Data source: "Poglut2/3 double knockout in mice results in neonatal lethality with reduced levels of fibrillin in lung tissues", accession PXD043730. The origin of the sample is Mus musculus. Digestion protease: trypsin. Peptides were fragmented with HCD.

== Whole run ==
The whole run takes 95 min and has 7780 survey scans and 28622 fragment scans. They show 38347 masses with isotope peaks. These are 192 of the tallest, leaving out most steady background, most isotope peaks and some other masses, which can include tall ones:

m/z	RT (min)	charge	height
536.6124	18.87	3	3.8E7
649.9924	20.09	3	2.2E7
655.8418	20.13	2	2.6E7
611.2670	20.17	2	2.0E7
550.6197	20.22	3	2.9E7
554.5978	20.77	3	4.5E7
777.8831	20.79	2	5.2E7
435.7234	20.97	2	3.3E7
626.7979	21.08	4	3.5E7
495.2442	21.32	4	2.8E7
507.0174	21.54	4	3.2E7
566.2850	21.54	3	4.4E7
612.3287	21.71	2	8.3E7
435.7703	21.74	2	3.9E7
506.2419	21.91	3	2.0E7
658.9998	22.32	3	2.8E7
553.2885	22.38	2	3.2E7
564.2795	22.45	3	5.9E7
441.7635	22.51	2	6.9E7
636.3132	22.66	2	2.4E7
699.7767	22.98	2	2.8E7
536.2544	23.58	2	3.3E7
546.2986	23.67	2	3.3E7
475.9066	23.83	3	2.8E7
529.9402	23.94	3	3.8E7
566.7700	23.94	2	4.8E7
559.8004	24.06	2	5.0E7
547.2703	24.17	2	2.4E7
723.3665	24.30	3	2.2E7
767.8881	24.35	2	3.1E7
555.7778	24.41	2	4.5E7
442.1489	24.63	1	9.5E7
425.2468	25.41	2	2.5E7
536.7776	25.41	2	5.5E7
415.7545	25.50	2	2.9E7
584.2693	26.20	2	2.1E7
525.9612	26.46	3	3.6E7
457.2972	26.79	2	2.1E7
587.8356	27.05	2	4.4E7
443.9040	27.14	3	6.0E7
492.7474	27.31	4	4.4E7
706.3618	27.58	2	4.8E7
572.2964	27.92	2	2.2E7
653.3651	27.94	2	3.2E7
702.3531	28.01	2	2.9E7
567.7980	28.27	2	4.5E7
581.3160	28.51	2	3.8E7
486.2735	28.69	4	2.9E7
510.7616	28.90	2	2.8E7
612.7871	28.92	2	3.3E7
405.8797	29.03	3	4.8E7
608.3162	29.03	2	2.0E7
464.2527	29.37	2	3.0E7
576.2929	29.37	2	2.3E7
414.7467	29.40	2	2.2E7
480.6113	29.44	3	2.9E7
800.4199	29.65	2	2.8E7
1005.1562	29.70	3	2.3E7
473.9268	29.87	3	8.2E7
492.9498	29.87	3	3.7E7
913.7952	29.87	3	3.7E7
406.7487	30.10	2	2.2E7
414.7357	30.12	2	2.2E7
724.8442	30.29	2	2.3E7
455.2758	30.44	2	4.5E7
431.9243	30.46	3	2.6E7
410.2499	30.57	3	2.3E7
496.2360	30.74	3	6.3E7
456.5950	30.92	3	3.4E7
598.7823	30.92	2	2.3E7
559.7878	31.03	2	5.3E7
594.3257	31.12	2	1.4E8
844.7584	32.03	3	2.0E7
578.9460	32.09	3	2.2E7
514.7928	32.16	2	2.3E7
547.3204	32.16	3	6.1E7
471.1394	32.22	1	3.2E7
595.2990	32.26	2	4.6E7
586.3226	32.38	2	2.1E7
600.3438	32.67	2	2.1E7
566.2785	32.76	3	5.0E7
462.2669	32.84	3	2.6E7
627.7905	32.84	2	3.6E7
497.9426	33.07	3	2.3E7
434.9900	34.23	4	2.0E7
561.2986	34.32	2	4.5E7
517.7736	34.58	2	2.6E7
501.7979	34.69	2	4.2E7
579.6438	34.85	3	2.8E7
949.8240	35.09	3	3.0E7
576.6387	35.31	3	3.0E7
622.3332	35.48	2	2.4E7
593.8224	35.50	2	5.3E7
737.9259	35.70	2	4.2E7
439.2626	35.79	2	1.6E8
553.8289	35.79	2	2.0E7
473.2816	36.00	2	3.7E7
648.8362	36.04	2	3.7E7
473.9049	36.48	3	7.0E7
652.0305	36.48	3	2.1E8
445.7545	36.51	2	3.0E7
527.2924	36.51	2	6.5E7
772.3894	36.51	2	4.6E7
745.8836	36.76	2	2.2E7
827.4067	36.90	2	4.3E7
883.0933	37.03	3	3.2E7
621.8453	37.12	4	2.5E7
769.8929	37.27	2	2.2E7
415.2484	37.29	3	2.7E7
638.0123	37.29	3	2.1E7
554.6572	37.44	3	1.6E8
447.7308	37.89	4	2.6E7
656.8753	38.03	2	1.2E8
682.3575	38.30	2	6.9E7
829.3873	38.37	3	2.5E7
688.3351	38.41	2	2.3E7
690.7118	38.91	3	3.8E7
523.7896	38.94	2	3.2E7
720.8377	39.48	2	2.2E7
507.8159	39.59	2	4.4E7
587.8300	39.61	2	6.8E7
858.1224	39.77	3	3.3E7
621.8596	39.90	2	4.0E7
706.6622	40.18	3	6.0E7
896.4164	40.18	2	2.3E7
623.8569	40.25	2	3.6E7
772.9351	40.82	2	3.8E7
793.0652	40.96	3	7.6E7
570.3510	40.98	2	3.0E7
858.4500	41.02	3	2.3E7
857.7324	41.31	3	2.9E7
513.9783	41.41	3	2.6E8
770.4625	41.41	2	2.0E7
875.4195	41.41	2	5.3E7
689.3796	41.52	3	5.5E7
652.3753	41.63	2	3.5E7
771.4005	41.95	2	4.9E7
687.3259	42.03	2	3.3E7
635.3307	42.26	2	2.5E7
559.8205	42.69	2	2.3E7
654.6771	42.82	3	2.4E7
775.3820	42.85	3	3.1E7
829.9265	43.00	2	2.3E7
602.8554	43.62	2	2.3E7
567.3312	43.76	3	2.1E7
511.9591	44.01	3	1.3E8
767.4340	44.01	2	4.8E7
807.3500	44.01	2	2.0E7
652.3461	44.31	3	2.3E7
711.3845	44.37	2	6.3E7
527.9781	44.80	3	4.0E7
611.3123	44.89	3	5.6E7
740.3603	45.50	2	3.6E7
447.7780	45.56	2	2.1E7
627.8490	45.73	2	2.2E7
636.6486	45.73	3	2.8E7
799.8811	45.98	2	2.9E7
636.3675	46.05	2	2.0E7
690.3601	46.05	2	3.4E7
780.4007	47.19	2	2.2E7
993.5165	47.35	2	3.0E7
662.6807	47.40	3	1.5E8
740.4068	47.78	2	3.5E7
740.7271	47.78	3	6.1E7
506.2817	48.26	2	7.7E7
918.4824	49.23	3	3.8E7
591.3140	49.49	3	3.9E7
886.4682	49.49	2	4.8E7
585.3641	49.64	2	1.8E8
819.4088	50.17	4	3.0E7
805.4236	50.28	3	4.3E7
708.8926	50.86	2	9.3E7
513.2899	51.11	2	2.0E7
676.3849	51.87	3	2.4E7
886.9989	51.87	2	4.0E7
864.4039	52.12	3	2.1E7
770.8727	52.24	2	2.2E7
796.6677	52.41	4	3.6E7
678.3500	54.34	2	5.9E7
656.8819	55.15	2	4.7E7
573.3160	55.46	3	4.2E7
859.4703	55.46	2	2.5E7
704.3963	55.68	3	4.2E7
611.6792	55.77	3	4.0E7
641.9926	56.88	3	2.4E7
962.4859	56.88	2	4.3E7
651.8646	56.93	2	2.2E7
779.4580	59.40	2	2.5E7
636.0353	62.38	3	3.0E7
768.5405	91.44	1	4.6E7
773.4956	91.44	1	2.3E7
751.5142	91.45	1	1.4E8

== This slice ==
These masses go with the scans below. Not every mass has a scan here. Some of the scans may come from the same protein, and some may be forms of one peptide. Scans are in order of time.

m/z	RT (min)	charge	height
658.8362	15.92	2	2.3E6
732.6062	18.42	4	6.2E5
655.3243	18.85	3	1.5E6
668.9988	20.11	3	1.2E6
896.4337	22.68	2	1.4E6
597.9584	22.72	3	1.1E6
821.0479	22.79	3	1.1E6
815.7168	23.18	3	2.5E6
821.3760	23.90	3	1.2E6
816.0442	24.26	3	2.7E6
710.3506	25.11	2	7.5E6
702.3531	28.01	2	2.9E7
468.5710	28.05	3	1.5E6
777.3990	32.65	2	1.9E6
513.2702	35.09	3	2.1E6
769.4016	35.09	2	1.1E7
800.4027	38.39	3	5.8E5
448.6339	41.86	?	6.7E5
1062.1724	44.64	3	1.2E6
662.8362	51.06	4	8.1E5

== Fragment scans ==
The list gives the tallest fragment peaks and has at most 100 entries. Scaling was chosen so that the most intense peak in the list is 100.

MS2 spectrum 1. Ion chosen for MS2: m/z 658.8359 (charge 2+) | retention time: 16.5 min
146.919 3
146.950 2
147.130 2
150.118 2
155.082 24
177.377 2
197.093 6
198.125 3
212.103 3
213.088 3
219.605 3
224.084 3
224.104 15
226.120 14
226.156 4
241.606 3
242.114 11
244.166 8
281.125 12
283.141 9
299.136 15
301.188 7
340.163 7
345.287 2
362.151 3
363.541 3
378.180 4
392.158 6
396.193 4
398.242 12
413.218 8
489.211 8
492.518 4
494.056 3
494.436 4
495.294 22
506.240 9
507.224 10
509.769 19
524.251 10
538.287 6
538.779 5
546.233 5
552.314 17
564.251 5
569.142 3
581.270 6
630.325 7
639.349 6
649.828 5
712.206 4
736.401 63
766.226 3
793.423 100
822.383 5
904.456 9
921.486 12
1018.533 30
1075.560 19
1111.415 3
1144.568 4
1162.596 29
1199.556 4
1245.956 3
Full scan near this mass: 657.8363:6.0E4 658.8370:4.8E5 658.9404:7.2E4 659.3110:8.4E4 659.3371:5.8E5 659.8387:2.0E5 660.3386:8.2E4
Peptide: GPSGPQGPSGPPGPK
Estimated probability: 0.99
Source protein: Collagen alpha-1(I) chain (Col1a1, P11087)
What each peak is:
m/z 793.423: y9
m/z 736.401: y8
m/z 1018.533: y11
m/z 1162.596: y13
m/z 155.082: b2
m/z 495.294: y5
m/z 1075.560: y12
m/z 509.769: y11 2+
m/z 552.314: y6
m/z 299.136: b4
m/z 224.104: b3-H2O
m/z 226.120: internal PQ
m/z 398.242: y4
m/z 921.486: y10
m/z 281.125: b4-H2O
m/z 242.114: b3
m/z 507.224: b6-NH3
m/z 524.251: b6
m/z 506.240: b6-H2O
m/z 904.456: y10-NH3
m/z 283.141: internal GPQ
m/z 244.166: y2
m/z 301.188: y3
m/z 340.163: internal GPQG
m/z 630.325: y14 2+
m/z 581.270: b7
m/z 639.349: y7
m/z 538.287: y12 2+
m/z 822.383: b10
m/z 649.828: precursor-H2O 2+
m/z 378.180: b5-H2O
m/z 396.193: b5
m/z 226.156: y2-H2O
m/z 198.125: internal PQ-CO

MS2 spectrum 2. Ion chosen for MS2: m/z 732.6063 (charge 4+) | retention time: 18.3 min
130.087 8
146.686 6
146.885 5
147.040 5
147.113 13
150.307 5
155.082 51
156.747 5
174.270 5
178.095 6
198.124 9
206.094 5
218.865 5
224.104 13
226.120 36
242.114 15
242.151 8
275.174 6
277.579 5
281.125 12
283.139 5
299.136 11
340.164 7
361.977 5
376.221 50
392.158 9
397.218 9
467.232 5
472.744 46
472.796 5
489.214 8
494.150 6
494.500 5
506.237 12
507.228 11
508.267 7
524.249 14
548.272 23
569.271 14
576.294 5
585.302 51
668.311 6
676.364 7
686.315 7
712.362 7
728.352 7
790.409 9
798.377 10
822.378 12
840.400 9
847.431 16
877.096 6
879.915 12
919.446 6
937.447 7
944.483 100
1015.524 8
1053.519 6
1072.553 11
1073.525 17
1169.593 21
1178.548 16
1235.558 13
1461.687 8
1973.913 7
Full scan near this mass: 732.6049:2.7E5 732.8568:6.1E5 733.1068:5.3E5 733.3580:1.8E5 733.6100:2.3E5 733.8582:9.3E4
Against scan 1, this peptide measures about 1610.74 Da heavier. Shared peaks include that scan's b2, b3, b4, b6 and b10.
Peptide: GPSGPQGPSGPP(ox)GPKGNSGEPGAPGNKGDTGAK
Estimated probability: 0.65
Source protein: Collagen alpha-1(I) chain (Col1a1, P11087), if the peptide is right
What each peak is:
m/z 944.483: y10
m/z 155.082: b2
m/z 585.302: y13 2+
m/z 376.221: y4
m/z 472.744: y10 2+
m/z 226.120: internal PQ
m/z 548.272: y6
m/z 1169.593: y13
m/z 1073.525: y24-NH3 2+
m/z 847.431: y9
m/z 242.114: b3
m/z 569.271: internal PGNKGD
m/z 524.249: b6
m/z 224.104: b3-H2O
m/z 147.113: y1
m/z 879.915: b20 2+
m/z 506.237: b6-H2O
m/z 822.378: b10
m/z 281.125: b4-H2O
m/z 299.136: b4
m/z 507.228: b6-NH3
m/z 1072.553: y12
m/z 798.377: y18-H2O 2+
m/z 790.409: y8
m/z 397.218: internal PKGN
m/z 198.124: internal PQ-CO
m/z 1015.524: y11
m/z 130.087: y1-NH3
m/z 508.267: y11 2+
m/z 340.164: internal GPQG
m/z 676.364: y7
m/z 728.352: precursor-NH3 4+
m/z 1053.519: y23 2+
m/z 877.096: y29 3+
m/z 275.174: y3
m/z 283.139: internal GPQ
m/z 576.294: y13-H2O 2+

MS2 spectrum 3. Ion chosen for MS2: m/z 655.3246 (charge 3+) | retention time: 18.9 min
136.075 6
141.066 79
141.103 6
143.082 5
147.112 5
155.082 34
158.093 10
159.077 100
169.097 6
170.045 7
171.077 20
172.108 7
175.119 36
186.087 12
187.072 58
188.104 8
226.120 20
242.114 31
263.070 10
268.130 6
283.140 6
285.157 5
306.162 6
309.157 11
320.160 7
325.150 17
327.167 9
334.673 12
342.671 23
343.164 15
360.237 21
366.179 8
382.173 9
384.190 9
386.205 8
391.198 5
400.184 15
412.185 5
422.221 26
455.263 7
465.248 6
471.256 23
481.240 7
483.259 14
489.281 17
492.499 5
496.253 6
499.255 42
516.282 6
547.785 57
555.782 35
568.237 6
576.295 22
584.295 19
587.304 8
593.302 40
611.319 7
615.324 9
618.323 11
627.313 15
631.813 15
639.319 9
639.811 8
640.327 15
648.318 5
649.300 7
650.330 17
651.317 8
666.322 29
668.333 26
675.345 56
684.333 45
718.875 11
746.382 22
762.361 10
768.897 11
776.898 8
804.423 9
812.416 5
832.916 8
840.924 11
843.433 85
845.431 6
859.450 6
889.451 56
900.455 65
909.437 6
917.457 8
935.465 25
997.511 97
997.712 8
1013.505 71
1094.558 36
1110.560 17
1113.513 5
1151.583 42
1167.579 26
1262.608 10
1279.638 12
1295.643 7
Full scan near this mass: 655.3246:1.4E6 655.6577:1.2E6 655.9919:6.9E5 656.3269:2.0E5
Peptide: no confident match

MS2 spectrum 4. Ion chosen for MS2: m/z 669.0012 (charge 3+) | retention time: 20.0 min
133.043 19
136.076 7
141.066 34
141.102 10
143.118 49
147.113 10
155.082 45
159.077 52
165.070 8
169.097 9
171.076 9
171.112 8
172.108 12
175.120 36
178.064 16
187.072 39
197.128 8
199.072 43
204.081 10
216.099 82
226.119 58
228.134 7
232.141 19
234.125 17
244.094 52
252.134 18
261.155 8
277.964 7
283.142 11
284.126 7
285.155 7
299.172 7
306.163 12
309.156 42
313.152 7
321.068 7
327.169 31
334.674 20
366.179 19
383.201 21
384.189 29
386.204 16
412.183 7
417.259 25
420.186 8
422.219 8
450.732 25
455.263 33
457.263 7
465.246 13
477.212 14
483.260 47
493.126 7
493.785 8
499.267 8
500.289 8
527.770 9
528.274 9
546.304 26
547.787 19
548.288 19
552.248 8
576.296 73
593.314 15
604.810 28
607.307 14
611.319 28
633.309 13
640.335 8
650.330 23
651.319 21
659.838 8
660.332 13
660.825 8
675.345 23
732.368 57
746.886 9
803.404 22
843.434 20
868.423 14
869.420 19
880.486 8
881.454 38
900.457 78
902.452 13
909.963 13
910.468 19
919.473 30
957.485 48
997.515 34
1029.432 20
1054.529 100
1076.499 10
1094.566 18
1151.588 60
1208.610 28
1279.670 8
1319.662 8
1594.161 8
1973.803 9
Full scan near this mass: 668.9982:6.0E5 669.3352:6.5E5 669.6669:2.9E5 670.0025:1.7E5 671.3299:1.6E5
Peptide: GEPGATGVQGPPGPAGEEGK(cam)R
Estimated probability: 0.70
Source protein: Collagen alpha-1(I) chain (Col1a1, P11087), if the peptide is right
What each peak is:
m/z 1054.529: y10
m/z 900.457: y8
m/z 576.296: y11 2+
m/z 1151.588: y11
m/z 226.119: internal PGA
m/z 732.368: y6
m/z 159.077: a2
m/z 957.485: y9
m/z 483.260: internal PGATGV
m/z 309.156: internal GPPG
m/z 187.072: b2
m/z 175.120: y1
m/z 327.169: internal PGAT
m/z 384.189: a5
m/z 1208.610: y12
m/z 604.810: y12 2+
m/z 546.304: y4
m/z 450.732: y8 2+
m/z 417.259: y3
m/z 675.345: y5
m/z 803.404: y7
m/z 651.319: b8-H2O
m/z 910.468: y19 2+ isotope
m/z 252.134: internal GPP
m/z 386.204: internal TGVQ
m/z 909.963: y19 2+
m/z 172.108: y2-NH3 2+
m/z 283.142: internal QGP
m/z 528.274: y10 2+ isotope
m/z 746.886: y15 2+
m/z 527.770: y10 2+
m/z 552.248: b7-H2O
m/z 659.838: y13-H2O 2+
m/z 284.126: b3
m/z 412.183: b5
m/z 285.155: internal GVQ

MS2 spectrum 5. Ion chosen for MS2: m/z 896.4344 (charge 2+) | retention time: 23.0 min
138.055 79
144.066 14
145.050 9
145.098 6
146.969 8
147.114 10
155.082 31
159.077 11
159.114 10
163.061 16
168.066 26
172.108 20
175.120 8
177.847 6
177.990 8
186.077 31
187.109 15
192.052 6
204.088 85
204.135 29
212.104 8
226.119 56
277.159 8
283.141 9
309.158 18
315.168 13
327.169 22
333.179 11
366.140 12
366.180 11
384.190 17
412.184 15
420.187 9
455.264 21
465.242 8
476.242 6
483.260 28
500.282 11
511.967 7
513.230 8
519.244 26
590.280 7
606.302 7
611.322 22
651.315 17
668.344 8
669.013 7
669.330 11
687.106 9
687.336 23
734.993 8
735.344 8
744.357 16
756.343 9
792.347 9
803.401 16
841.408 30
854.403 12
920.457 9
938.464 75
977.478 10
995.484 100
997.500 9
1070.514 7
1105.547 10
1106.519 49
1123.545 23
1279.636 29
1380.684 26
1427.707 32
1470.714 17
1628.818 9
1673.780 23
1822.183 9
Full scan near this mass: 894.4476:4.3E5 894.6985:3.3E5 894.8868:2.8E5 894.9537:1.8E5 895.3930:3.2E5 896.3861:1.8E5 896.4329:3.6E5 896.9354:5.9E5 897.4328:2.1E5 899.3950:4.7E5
Peptide: GEPGATGVQGPPGPAGEEGK
Estimated probability: 0.99
Source protein: Collagen alpha-1(I) chain (Col1a1, P11087)
What each peak is:
m/z 995.484: y11
m/z 938.464: y10
m/z 226.119: internal PGA
m/z 1106.519: y12-NH3
m/z 155.082: internal PG
m/z 841.408: y9
m/z 204.135: y2
m/z 1279.636: y14
m/z 483.260: internal PGATGV
m/z 1380.684: y15
m/z 519.244: y5
m/z 687.336: y7
m/z 1123.545: y12
m/z 327.169: internal PGAT
m/z 309.158: internal GPPG
m/z 651.315: b8-H2O
m/z 384.190: a5
m/z 803.401: y18 2+
m/z 744.357: y8
m/z 412.184: b5
m/z 187.109: y2-NH3
m/z 315.168: y3-H2O
m/z 854.403: b10
m/z 333.179: y3
m/z 669.330: b8
m/z 159.077: a2
m/z 977.478: y11-H2O
m/z 147.114: y1
m/z 283.141: internal QGP
m/z 920.457: y10-H2O
m/z 513.230: b6
m/z 590.280: y6

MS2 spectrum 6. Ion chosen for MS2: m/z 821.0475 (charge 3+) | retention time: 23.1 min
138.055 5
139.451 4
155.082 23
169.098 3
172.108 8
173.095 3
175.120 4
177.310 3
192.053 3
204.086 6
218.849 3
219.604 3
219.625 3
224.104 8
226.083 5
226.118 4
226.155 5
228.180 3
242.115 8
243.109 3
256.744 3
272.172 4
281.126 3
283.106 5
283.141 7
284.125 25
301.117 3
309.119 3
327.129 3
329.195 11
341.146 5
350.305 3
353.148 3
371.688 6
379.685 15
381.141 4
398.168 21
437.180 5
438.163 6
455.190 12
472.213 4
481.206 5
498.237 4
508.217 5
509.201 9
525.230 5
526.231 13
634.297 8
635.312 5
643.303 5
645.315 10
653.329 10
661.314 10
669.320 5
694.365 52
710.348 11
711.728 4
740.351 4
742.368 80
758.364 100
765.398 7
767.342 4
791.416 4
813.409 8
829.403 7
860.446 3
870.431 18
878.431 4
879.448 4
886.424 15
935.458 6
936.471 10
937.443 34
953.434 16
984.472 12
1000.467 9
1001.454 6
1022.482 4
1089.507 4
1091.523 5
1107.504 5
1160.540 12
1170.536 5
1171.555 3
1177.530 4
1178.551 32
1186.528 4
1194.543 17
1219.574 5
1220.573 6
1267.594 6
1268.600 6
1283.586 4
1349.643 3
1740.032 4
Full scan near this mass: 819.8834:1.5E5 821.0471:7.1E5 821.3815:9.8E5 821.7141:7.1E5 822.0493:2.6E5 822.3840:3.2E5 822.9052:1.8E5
Peptide: GDAGPAGPKGEPGSPGENGAPGQM(ox)GPR
Estimated probability: 0.95
Source protein: Collagen alpha-1(I) chain (Col1a1, P11087)
What each peak is:
m/z 758.364: y7
m/z 694.365: y7-CH4SO
m/z 937.443: b11
m/z 1178.551: b14
m/z 284.125: internal GEP
m/z 398.168: b5
m/z 886.424: y9
m/z 379.685: y7 2+
m/z 526.231: b7
m/z 455.190: internal PGENG
m/z 1160.540: b14-H2O
m/z 329.195: y3
m/z 661.314: y6
m/z 936.471: y10-CH4SO
m/z 1000.467: y10
m/z 224.104: internal PGS-H2O
m/z 242.115: internal PGS
m/z 283.141: internal PGQ
m/z 829.403: y8
m/z 341.146: internal DAGP
m/z 508.217: b7-H2O
m/z 226.083: b3-H2O
m/z 283.106: b4-H2O
m/z 525.230: internal PGSPGE
m/z 1091.523: b13
m/z 1283.586: y13
m/z 272.172: y2
m/z 1186.528: y12
m/z 175.120: y1
m/z 226.118: internal AGP
m/z 498.237: a7
m/z 243.109: internal NGA
m/z 301.117: b4

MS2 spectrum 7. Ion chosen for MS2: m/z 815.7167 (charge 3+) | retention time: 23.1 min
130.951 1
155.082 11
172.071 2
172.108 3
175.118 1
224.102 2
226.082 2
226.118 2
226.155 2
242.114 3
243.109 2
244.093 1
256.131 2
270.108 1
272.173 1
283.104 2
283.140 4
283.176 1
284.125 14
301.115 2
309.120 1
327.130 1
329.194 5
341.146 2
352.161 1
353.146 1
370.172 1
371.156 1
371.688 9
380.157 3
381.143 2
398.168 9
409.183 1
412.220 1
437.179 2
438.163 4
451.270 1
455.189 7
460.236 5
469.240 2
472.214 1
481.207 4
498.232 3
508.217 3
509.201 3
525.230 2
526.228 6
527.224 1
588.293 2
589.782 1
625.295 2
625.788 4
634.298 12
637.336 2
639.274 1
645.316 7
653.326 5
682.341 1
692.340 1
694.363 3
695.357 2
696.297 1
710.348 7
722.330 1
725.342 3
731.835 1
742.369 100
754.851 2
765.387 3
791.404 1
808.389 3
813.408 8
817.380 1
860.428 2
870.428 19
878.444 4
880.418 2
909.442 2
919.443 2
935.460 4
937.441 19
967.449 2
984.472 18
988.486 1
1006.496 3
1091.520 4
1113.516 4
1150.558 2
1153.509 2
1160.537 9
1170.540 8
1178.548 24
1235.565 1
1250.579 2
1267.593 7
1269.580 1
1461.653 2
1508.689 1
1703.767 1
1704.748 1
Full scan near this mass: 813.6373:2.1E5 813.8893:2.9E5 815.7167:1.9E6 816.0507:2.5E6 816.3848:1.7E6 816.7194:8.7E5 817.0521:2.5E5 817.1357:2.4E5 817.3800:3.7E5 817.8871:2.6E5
Compared with scan 6, this peptide measures about 15.99 Da lighter. The peaks in common include that scan's b5, b7, b11, b13, b14, y1, y2 and y3. Shifted by that mass, divided by the ion's charge: that scan's y6 to 645.316, y7 to 742.369, y7 2+ to 371.688, y8 to 813.408, y9 to 870.428.
Peptide: GDAGPAGPKGEPGSPGENGAPGQMGPR
Estimated probability: 0.95
Source protein: Collagen alpha-1(I) chain (Col1a1, P11087)
What each peak is:
m/z 742.369: y7
m/z 1178.548: b14
m/z 870.428: y9
m/z 937.441: b11
m/z 984.472: y10
m/z 284.125: internal GEP
m/z 634.298: y13 2+
m/z 155.082: internal GP
m/z 398.168: b5
m/z 1160.537: b14-H2O
m/z 371.688: y7 2+
m/z 813.408: y8
m/z 1170.540: y12
m/z 645.316: y6
m/z 1267.593: y13
m/z 455.189: internal PGENG
m/z 526.228: b7
m/z 329.194: y3
m/z 460.236: y4
m/z 1113.516: y11
m/z 625.788: y13-NH3 2+
m/z 283.140: internal PGQ
m/z 1091.520: b13
m/z 242.114: internal PGS
m/z 725.342: y7-NH3
m/z 808.389: b10
m/z 498.232: a7
m/z 380.157: b5-H2O
m/z 508.217: b7-H2O
m/z 909.442: a11
m/z 226.155: internal PK
m/z 301.115: b4
m/z 1461.653: b17
m/z 625.295: y13-H2O 2+
m/z 341.146: internal DAGP
m/z 283.104: b4-H2O
m/z 588.293: y5
m/z 1150.558: a14
m/z 243.109: internal NGA
m/z 525.230: internal PGSPGE
m/z 1153.509: y12-NH3
m/z 226.082: b3-H2O
m/z 967.449: y10-NH3
m/z 754.851: y16 2+
m/z 172.071: internal NG
m/z 224.102: internal PGS-H2O
m/z 226.118: internal AGP
m/z 1703.767: b20
m/z 283.176: internal GPK
m/z 244.093: b3
m/z 589.782: b14 2+
m/z 412.220: internal PKGE
m/z 175.118: y1
m/z 371.156: internal EPGS
m/z 1508.689: y16
m/z 272.173: y2
m/z 722.330: b17-H2O 2+
m/z 370.172: a5
m/z 451.270: internal PAGPK

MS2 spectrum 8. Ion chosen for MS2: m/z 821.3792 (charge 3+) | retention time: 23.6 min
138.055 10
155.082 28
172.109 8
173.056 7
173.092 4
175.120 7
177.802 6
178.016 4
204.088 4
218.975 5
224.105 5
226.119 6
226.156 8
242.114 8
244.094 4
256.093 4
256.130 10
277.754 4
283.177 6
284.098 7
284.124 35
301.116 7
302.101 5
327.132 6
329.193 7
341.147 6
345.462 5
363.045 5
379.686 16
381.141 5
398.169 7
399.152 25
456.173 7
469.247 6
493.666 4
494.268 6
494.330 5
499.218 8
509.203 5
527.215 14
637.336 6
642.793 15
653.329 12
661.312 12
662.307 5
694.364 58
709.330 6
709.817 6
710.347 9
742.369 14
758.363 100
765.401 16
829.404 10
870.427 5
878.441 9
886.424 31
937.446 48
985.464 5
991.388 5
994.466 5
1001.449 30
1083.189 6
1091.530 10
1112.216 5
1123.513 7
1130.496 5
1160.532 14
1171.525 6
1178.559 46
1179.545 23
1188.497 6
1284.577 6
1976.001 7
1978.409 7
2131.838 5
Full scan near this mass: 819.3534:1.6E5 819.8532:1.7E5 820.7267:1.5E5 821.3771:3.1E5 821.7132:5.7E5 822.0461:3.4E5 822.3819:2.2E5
Relative to scan 6, this peptide measures about 1.00 Da heavier. The peaks in common include that scan's b14, y1, y3, y6, y7, y7 2+, y8 and y9. Moved by the same mass: that scan's y10 to 1001.449, y13 to 1284.577.
Peptide: GDAGPAGPKGEPGSPGEN(deam)GAPGQM(ox)GPR
Estimated probability: 0.85
Not ruled out: GDAGPAGPKGEPGSPGEN(deam)GAP(ox)GQMGPR, probability 0.15
Same sequence; the site is what is uncertain.
Source protein: Collagen alpha-1(I) chain (Col1a1, P11087)
What each peak is, assuming the first:
m/z 758.363: y7
m/z 694.364: y7-CH4SO
m/z 937.446: b11
m/z 1178.559: b14
m/z 284.124: internal GEP
m/z 886.424: y9
m/z 1001.449: y10
m/z 155.082: internal GP
m/z 399.152: internal PGEN(deam)
m/z 379.686: y7 2+
m/z 765.401: y8-CH4SO
m/z 642.793: y13 2+
m/z 527.215: internal PGEN(deam)GA
m/z 1160.532: b14-H2O
m/z 661.312: y6
m/z 829.404: y8
m/z 1091.530: b13
m/z 242.114: internal PGS
m/z 226.156: internal PK
m/z 329.193: y3
m/z 173.056: b2
m/z 398.169: b5
m/z 175.120: y1
m/z 301.116: b4
m/z 456.173: internal PGEN(deam)G
m/z 1123.513: y12-CH4SO
m/z 1284.577: y13
m/z 226.119: internal AGP
m/z 283.177: internal GPK
m/z 341.147: internal DAGP
m/z 302.101: internal GEN(deam)
m/z 224.105: internal PGS-H2O
m/z 1130.496: y11
m/z 244.094: b3

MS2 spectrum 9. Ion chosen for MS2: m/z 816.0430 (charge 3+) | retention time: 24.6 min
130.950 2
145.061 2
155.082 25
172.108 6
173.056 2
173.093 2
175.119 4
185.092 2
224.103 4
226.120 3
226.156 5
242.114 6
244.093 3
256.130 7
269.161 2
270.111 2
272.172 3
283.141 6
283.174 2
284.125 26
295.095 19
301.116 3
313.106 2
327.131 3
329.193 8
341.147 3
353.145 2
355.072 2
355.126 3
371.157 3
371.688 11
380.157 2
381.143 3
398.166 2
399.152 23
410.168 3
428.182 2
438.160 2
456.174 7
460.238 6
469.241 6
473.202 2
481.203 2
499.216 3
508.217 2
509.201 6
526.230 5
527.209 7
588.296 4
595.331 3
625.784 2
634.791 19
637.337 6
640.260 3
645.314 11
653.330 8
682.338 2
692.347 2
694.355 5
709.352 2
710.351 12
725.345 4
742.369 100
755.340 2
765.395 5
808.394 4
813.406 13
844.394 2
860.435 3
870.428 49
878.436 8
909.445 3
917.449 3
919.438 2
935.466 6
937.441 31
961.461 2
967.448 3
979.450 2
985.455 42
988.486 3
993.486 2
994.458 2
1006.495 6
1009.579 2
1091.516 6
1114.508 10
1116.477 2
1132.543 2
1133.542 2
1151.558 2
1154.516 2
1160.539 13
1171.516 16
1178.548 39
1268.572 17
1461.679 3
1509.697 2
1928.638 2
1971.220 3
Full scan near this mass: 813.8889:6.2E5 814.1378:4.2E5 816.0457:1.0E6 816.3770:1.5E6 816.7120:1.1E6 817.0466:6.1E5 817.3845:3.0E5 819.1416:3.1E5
Against scan 7, this peptide measures about 0.98 Da heavier. Shared peaks include scan 7's y3, y4, y5, y6, y7, y7 2+, y8 and y9. Moved by the same mass, divided by the ion's charge: that scan's y10 to 985.455, y11 to 1114.508, y12 to 1171.516, y13 to 1268.572, y13 2+ to 634.791.
Peptide: GDAGPAGPKGEPGSPGEN(deam)GAPGQMGPR
Estimated probability: 0.99
Source protein: Collagen alpha-1(I) chain (Col1a1, P11087)
What each peak is:
m/z 742.369: y7
m/z 870.428: y9
m/z 985.455: y10
m/z 1178.548: b14
m/z 937.441: b11
m/z 284.125: internal GEP
m/z 155.082: internal GP
m/z 399.152: internal PGEN(deam)
m/z 634.791: y13 2+
m/z 1268.572: y13
m/z 1171.516: y12
m/z 1160.539: b14-H2O
m/z 813.406: y8
m/z 645.314: y6
m/z 371.688: y7 2+
m/z 1114.508: y11
m/z 329.193: y3
m/z 527.209: internal PGEN(deam)GA
m/z 456.174: internal PGEN(deam)G
m/z 460.238: y4
m/z 242.114: internal PGS
m/z 283.141: internal PGQ
m/z 1091.516: b13
m/z 226.156: internal PK
m/z 526.230: b7
m/z 725.345: y7-NH3
m/z 224.103: internal PGS-H2O
m/z 808.394: b10
m/z 175.119: y1
m/z 588.296: y5
m/z 272.172: y2
m/z 226.120: internal AGP
m/z 909.445: a11
m/z 371.157: internal EPGS
m/z 341.147: internal DAGP
m/z 1461.679: b17
m/z 244.093: b3
m/z 301.116: b4
m/z 1509.697: y16
m/z 625.784: y13-H2O 2+
m/z 919.438: b11-H2O
m/z 173.056: b2
m/z 398.166: b5
m/z 145.061: a2
m/z 508.217: b7-H2O
m/z 755.340: y16 2+
m/z 185.092: internal SP
m/z 380.157: b5-H2O

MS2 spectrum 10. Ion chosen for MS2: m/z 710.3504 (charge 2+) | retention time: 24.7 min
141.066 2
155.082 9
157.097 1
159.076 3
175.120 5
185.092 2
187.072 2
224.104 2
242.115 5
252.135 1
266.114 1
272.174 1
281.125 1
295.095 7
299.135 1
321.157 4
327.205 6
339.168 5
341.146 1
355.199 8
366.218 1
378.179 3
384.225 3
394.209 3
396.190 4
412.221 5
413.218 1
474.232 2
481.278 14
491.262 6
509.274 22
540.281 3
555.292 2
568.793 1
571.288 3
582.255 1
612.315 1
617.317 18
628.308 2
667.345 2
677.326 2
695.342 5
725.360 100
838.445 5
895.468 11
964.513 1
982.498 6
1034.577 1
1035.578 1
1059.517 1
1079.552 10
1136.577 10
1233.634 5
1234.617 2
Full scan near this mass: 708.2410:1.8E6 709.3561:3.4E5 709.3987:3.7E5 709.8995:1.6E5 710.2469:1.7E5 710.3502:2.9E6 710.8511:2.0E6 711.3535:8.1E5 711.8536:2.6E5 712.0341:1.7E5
Peptide: GEPGPSGLPGPP(ox)GER
Estimated probability: 0.70
Source protein: Collagen alpha-1(I) chain (Col1a1, P11087), if the peptide is right
What each peak is:
m/z 725.360: y7
m/z 509.274: internal PGPSGL
m/z 617.317: y13 2+
m/z 895.468: y9
m/z 1136.577: y12
m/z 1079.552: y11
m/z 155.082: internal PG
m/z 355.199: internal PSGL
m/z 982.498: y10
m/z 339.168: internal PGPS
m/z 242.115: internal GPS
m/z 695.342: b8
m/z 838.445: y8
m/z 1233.634: y13
m/z 175.120: y1
m/z 396.190: internal PGPSG
m/z 571.288: y5
m/z 540.281: y11 2+
m/z 159.076: a2
m/z 628.308: y6
m/z 185.092: internal PS
m/z 474.232: y4
m/z 224.104: internal GPS-H2O
m/z 677.326: b8-H2O
m/z 187.072: b2
m/z 667.345: a8
m/z 157.097: internal PS-CO
m/z 341.146: b4
m/z 299.135: internal GPSG
m/z 582.255: b7
m/z 266.114: b3-H2O
m/z 568.793: y12 2+
m/z 1059.517: b12
m/z 252.135: internal PGP

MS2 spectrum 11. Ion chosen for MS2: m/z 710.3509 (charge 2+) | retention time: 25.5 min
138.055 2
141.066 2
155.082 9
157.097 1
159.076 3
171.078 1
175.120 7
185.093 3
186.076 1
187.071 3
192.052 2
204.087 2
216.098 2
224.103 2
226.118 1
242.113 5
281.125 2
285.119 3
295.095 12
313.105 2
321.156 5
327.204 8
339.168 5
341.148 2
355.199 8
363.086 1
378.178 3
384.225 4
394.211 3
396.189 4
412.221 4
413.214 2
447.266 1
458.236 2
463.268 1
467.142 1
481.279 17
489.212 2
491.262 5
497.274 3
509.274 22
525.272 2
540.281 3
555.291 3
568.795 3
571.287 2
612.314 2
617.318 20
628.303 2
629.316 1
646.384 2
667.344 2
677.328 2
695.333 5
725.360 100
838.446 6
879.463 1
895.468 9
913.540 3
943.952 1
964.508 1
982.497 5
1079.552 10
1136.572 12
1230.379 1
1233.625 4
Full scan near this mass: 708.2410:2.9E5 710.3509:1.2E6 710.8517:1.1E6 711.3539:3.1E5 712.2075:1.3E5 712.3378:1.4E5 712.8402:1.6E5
Peptide: GEPGPSGLP(ox)GPPGER
Estimated probability: 0.70
Source protein: Collagen alpha-1(I) chain (Col1a1, P11087), if the peptide is right
What each peak is:
m/z 725.360: y7
m/z 509.274: internal PGPSGL
m/z 617.318: y13 2+
m/z 1136.572: y12
m/z 1079.552: y11
m/z 155.082: internal PG
m/z 895.468: y9
m/z 355.199: internal PSGL
m/z 175.120: y1
m/z 838.446: y8
m/z 982.497: y10
m/z 695.333: b8
m/z 242.113: internal GPS
m/z 339.168: internal PGPS
m/z 1233.625: y13
m/z 396.189: internal PGPSG
m/z 540.281: y11 2+
m/z 187.071: b2
m/z 159.076: a2
m/z 555.291: y5
m/z 568.795: y12 2+
m/z 185.093: internal PS
m/z 458.236: y4
m/z 667.344: a8
m/z 525.272: internal PSGLP(ox)G
m/z 224.103: internal GPS-H2O
m/z 677.328: b8-H2O
m/z 612.314: y6
m/z 341.148: b4
m/z 157.097: internal PS-CO
m/z 171.078: internal P(ox)G

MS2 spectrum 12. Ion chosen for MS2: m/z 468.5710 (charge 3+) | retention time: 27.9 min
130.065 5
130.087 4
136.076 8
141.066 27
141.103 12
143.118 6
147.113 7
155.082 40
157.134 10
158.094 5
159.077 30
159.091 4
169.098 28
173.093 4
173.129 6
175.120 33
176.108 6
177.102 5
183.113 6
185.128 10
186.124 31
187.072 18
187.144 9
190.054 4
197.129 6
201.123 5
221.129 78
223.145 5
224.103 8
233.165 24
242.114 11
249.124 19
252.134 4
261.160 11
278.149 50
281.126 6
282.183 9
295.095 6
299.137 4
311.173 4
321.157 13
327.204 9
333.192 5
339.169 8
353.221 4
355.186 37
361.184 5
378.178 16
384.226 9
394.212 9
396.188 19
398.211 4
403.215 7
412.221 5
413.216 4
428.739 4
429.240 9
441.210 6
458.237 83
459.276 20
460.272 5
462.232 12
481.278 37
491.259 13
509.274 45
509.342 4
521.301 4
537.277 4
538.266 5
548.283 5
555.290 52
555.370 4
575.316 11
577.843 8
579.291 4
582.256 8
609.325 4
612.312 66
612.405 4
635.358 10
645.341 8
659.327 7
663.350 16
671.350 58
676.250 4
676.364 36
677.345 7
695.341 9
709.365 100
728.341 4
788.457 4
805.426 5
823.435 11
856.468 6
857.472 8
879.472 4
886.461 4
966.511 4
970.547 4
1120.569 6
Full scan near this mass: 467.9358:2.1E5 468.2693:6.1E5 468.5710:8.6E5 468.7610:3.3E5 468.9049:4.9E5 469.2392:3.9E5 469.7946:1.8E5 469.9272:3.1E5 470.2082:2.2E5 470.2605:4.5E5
Peptide: GEPGPSGLPGPPGER
Estimated probability: 0.99
Source protein: Collagen alpha-1(I) chain (Col1a1, P11087)
What each peak is:
m/z 709.365: y7
m/z 458.237: y4
m/z 612.312: y6
m/z 555.290: y5
m/z 278.149: y5 2+
m/z 509.274: internal PGPSGL
m/z 355.186: y7 2+
m/z 175.120: y1
m/z 159.077: a2
m/z 396.188: internal PGPSG
m/z 187.072: b2
m/z 242.114: internal GPS
m/z 695.341: b8
m/z 582.256: b7
m/z 224.103: internal GPS-H2O
m/z 339.169: internal PGPS
m/z 403.215: y8-NH3 2+
m/z 441.210: y4-NH3
m/z 1120.569: y12
m/z 361.184: y3
m/z 538.266: y5-NH3
m/z 805.426: y8-NH3
m/z 158.094: y1-NH3
m/z 879.472: y9
m/z 966.511: y10
m/z 299.137: internal GPSG
m/z 537.277: y5-H2O
m/z 252.134: internal PGP
m/z 609.325: y13 2+

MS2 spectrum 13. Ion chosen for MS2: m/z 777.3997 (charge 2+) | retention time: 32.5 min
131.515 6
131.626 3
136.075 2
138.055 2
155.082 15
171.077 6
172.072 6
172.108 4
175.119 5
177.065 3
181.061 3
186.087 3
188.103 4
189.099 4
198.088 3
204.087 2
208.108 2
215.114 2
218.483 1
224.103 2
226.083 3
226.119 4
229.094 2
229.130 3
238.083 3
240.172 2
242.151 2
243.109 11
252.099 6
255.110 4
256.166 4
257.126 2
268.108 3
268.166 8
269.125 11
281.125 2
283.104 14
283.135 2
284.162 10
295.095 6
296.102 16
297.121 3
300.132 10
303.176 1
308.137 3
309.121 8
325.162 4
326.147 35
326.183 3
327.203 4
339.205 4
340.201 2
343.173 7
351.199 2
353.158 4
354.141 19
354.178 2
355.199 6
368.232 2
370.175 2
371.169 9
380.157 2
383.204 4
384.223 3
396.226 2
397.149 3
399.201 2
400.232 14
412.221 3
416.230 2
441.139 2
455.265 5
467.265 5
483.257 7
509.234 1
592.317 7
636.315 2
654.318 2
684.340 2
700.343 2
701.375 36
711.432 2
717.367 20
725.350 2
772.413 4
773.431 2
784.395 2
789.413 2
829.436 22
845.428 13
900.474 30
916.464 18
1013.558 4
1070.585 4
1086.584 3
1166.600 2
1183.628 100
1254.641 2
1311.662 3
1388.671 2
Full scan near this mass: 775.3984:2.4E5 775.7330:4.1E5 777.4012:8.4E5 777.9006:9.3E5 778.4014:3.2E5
Peptide: GANGAP(ox)GIAGAPGFPGAR
Estimated probability: 0.75
Source protein: Collagen alpha-1(I) chain (Col1a1, P11087), if the peptide is right
What each peak is:
m/z 1183.628: y13
m/z 701.375: y7
m/z 900.474: y10
m/z 829.436: y9
m/z 354.141: b5-NH3
m/z 155.082: internal PG
m/z 400.232: y4
m/z 283.104: b4-NH3
m/z 243.109: b3
m/z 300.132: b4
m/z 284.162: internal P(ox)GI
m/z 371.169: b5
m/z 343.173: a5
m/z 483.257: internal P(ox)GIAGA
m/z 592.317: y13 2+
m/z 171.077: internal P(ox)G
m/z 172.072: internal NG
m/z 355.199: internal AP(ox)GI
m/z 175.119: y1
m/z 772.413: y8
m/z 383.204: y4-NH3
m/z 1013.558: y11
m/z 353.158: b5-H2O
m/z 1070.585: y12
m/z 226.119: internal GAP
m/z 226.083: b3-NH3
m/z 229.130: y2-NH3
m/z 186.087: internal AN
m/z 412.221: internal P(ox)GIAG
m/z 1166.600: y13-NH3
m/z 215.114: a3
m/z 636.315: b8-H2O
m/z 399.201: internal PGFP
m/z 654.318: b8
m/z 242.151: internal GIA
m/z 303.176: y3

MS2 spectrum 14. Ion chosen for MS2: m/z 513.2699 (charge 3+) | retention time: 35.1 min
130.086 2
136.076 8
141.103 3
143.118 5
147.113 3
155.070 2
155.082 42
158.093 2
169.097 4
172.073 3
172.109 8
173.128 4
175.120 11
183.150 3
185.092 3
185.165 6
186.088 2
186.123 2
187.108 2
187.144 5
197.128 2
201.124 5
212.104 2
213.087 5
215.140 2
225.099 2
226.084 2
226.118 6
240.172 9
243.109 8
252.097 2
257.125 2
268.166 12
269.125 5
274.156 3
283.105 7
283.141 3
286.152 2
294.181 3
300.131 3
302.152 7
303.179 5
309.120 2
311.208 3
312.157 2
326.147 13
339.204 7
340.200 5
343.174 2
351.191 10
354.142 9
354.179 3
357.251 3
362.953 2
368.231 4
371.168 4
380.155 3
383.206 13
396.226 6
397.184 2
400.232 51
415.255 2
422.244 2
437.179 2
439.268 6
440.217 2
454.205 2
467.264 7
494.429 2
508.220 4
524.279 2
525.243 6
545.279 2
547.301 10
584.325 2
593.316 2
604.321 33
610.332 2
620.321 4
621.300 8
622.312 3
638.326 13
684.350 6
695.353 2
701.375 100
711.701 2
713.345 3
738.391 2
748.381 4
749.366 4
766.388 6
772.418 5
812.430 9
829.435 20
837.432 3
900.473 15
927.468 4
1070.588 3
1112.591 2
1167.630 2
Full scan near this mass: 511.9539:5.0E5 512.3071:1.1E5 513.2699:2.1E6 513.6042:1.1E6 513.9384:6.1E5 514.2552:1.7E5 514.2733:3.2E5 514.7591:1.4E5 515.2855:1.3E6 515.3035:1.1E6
Peptide: GANGAPGIAGAPGFPGAR
Estimated probability: 0.99
Source protein: Collagen alpha-1(I) chain (Col1a1, P11087)
What each peak is:
m/z 701.375: y7
m/z 400.232: y4
m/z 155.082: internal PG
m/z 604.321: y6
m/z 829.435: y9
m/z 900.473: y10
m/z 638.326: b8
m/z 383.206: y4-NH3
m/z 268.166: internal PGI
m/z 175.120: y1
m/z 351.191: y7 2+
m/z 547.301: y5
m/z 354.142: b5-NH3
m/z 243.109: b3
m/z 621.300: b8-NH3
m/z 339.204: internal APGI
m/z 467.264: internal PGIAGA
m/z 302.152: internal PGF
m/z 283.105: b4-NH3
m/z 525.243: b7
m/z 396.226: internal PGIAG
m/z 226.118: internal GAP
m/z 766.388: b10
m/z 684.350: y7-NH3
m/z 303.179: y3
m/z 772.418: y8
m/z 620.321: b8-H2O
m/z 169.097: internal AP
m/z 749.366: b10-NH3
m/z 508.220: b7-NH3
m/z 371.168: b5
m/z 748.381: b10-H2O
m/z 141.103: internal AP-CO
m/z 283.141: internal GAPG
m/z 300.131: b4
m/z 172.073: internal NG
m/z 274.156: y5 2+
m/z 1070.588: y12
m/z 837.432: b11
m/z 158.093: y1-NH3
m/z 186.088: internal AN
m/z 226.084: b3-NH3
m/z 343.174: a5
m/z 610.332: a8
m/z 1167.630: y13
m/z 584.325: y13 2+
m/z 225.099: b3-H2O
m/z 286.152: y3-NH3
m/z 738.391: a10

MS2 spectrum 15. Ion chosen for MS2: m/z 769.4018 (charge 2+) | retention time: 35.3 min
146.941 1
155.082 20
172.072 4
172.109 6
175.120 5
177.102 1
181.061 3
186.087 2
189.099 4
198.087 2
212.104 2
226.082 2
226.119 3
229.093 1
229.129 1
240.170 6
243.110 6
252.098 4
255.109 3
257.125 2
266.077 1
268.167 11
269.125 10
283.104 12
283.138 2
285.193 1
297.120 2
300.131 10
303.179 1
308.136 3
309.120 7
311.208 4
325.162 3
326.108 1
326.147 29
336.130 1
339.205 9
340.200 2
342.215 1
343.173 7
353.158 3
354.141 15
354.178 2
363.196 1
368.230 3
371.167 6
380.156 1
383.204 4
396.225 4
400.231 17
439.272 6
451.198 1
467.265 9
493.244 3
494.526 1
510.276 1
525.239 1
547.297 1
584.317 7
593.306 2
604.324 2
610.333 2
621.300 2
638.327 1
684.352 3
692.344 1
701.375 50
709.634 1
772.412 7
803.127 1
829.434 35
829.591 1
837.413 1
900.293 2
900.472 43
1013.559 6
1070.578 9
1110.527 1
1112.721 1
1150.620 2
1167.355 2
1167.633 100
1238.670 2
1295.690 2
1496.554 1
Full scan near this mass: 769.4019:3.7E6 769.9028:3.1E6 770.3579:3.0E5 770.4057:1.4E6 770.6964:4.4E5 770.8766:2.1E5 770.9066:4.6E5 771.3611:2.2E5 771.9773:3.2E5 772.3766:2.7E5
Same neutral mass as scan 14, in a different charge state and at about the same time. Shared peaks include scan 14's y6, y7, y8, y9, y10, y12, y13 and y13 2+.
Peptide: GANGAPGIAGAPGFPGAR
Estimated probability: 0.99
Source protein: Collagen alpha-1(I) chain (Col1a1, P11087)
What each peak is:
m/z 1167.633: y13
m/z 701.375: y7
m/z 900.472: y10
m/z 829.434: y9
m/z 155.082: internal PG
m/z 400.231: y4
m/z 354.141: b5-NH3
m/z 283.104: b4-NH3
m/z 268.167: internal PGI
m/z 300.131: b4
m/z 339.205: internal APGI
m/z 467.265: internal PGIAGA
m/z 1070.578: y12
m/z 584.317: y13 2+
m/z 343.173: a5
m/z 772.412: y8
m/z 371.167: b5
m/z 1013.559: y11
m/z 243.110: b3
m/z 175.120: y1
m/z 172.072: internal NG
m/z 396.225: internal PGIAG
m/z 383.204: y4-NH3
m/z 226.119: internal GAP
m/z 353.158: b5-H2O
m/z 684.352: y7-NH3
m/z 186.087: internal AN
m/z 1295.690: y15
m/z 621.300: b8-NH3
m/z 604.324: y6
m/z 1238.670: y14
m/z 610.333: a8
m/z 226.082: b3-NH3
m/z 638.327: b8
m/z 547.297: y5
m/z 303.179: y3
m/z 692.344: b9-NH3
m/z 451.198: b6-NH3
m/z 525.239: b7
m/z 229.129: y2-NH3

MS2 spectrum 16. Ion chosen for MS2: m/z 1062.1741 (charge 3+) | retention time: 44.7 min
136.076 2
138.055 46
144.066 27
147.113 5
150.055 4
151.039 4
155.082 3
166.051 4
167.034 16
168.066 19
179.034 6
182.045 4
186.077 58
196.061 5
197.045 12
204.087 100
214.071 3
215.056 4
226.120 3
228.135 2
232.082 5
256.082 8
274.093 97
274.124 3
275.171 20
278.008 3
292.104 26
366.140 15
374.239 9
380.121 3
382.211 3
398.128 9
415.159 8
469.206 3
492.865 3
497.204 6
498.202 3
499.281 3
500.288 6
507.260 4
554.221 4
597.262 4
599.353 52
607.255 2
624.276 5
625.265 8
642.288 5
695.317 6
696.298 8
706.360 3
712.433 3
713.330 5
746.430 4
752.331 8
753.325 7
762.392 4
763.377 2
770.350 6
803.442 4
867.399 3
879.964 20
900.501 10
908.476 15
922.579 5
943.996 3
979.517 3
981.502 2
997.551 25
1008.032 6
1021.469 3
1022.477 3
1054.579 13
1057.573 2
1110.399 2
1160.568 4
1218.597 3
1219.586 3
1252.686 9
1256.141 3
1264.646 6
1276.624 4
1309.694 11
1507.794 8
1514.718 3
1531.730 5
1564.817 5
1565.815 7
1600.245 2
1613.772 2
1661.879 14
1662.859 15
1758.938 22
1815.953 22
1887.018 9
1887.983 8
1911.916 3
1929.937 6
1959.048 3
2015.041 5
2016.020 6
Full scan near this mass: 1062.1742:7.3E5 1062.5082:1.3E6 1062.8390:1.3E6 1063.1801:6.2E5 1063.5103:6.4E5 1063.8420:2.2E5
Peptide: GNDGAVGAAGPPGPTGPTGPPGFPGAVGAK + O-linked sugar of composition HexNAc1Hex1NeuAc1 (+656.228 Da) (site open)
Estimated probability: 0.90
Source protein: Collagen alpha-1(I) chain (Col1a1, P11087)
What each peak is:
m/z 204.087: ox HexNAc
m/z 274.093: ox NeuAc-H2O
m/z 186.077: ox HexNAc-H2O
m/z 599.353: y7
m/z 138.055: ox HexNAc fragment
m/z 144.066: ox HexNAc fragment
m/z 292.104: ox NeuAc
m/z 997.551: y11
m/z 1758.938: y20
m/z 1815.953: y21
m/z 879.964: y20 2+
m/z 275.171: y3
m/z 168.066: ox HexNAc-2H2O
m/z 366.140: ox HexHexNAc
m/z 908.476: y21 2+
m/z 1661.879: y19
m/z 1054.579: y12
m/z 1309.694: y15
m/z 900.501: y10
m/z 374.239: y4
m/z 1252.686: y14
m/z 398.128: b5-NH3
m/z 696.298: b9-NH3
m/z 752.331: b10-H2O
m/z 625.265: b8-NH3
m/z 415.159: b5
m/z 1507.794: y17
m/z 753.325: b10-NH3
m/z 1565.815: y18 isotope
m/z 770.350: b10
m/z 1929.937: b23
m/z 1008.032: y24 2+
m/z 1264.646: Y0 2+
m/z 497.204: b6-NH3
m/z 695.317: b9-H2O
m/z 713.330: b9
m/z 1564.817: y18
m/z 642.288: b8
m/z 624.276: b8-H2O
m/z 147.113: y1
m/z 2015.041: y24
m/z 1531.730: b19
m/z 507.260: internal PPGPTG
m/z 803.442: y9
m/z 554.221: b7-NH3
m/z 746.430: y8
m/z 499.281: y11 2+
m/z 1219.586: b15
m/z 943.996: y22 2+
m/z 226.120: internal AGP
m/z 867.399: b11
m/z 979.517: y23 2+
m/z 1911.916: b23-H2O
m/z 382.211: internal PGAVG
m/z 1022.477: b13 isotope
m/z 1021.469: b13
m/z 155.082: internal GP
m/z 1057.573: y25 2+
m/z 228.135: internal GAV

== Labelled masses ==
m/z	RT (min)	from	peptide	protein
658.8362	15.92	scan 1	GPSGPQGPSGPPGPK	Col1a1
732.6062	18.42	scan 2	GPSGPQGPSGPP(ox)GPKGNSGEPGAPGNKGDTGAK (uncertain)	Col1a1, if the peptide is right
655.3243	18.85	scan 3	unknown	-
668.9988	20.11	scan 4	GEPGATGVQGPPGPAGEEGK(cam)R (uncertain)	Col1a1, if the peptide is right
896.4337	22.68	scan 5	GEPGATGVQGPPGPAGEEGK	Col1a1
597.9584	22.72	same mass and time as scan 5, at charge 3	GEPGATGVQGPPGPAGEEGK	Col1a1
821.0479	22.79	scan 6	GDAGPAGPKGEPGSPGENGAPGQM(ox)GPR	Col1a1
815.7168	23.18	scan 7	GDAGPAGPKGEPGSPGENGAPGQMGPR	Col1a1
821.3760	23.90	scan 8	GDAGPAGPKGEPGSPGEN(deam)GAPGQM(ox)GPR (site uncertain)	Col1a1
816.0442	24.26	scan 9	GDAGPAGPKGEPGSPGEN(deam)GAPGQMGPR	Col1a1
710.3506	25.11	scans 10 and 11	GEPGPSGLP(ox)GPPGER (uncertain)	Col1a1, if the peptide is right
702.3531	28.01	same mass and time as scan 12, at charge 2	GEPGPSGLPGPPGER	Col1a1
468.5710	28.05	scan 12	GEPGPSGLPGPPGER	Col1a1
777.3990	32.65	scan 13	GANGAP(ox)GIAGAPGFPGAR (uncertain)	Col1a1, if the peptide is right
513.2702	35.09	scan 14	GANGAPGIAGAPGFPGAR	Col1a1
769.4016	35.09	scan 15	GANGAPGIAGAPGFPGAR	Col1a1
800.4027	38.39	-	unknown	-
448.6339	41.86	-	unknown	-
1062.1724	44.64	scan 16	GNDGAVGAAGPPGPTGPTGPPGFPGAVGAK plus O-linked sugar of composition HexNAc1Hex1NeuAc1 (+656.228 Da), site not determined	Col1a1
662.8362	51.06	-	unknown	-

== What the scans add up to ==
- Scans 1, 5, 6, 7, 8, 9, 12, 14, 15 and 16: 6 peptides of Collagen alpha-1(I) chain (Col1a1, P11087). These scans cover residues 267-293, 312-341, 387-419, 438-457 and 462-476 of its 1453 residues. Scans 2, 4, 10, 11 and 13 may belong here too.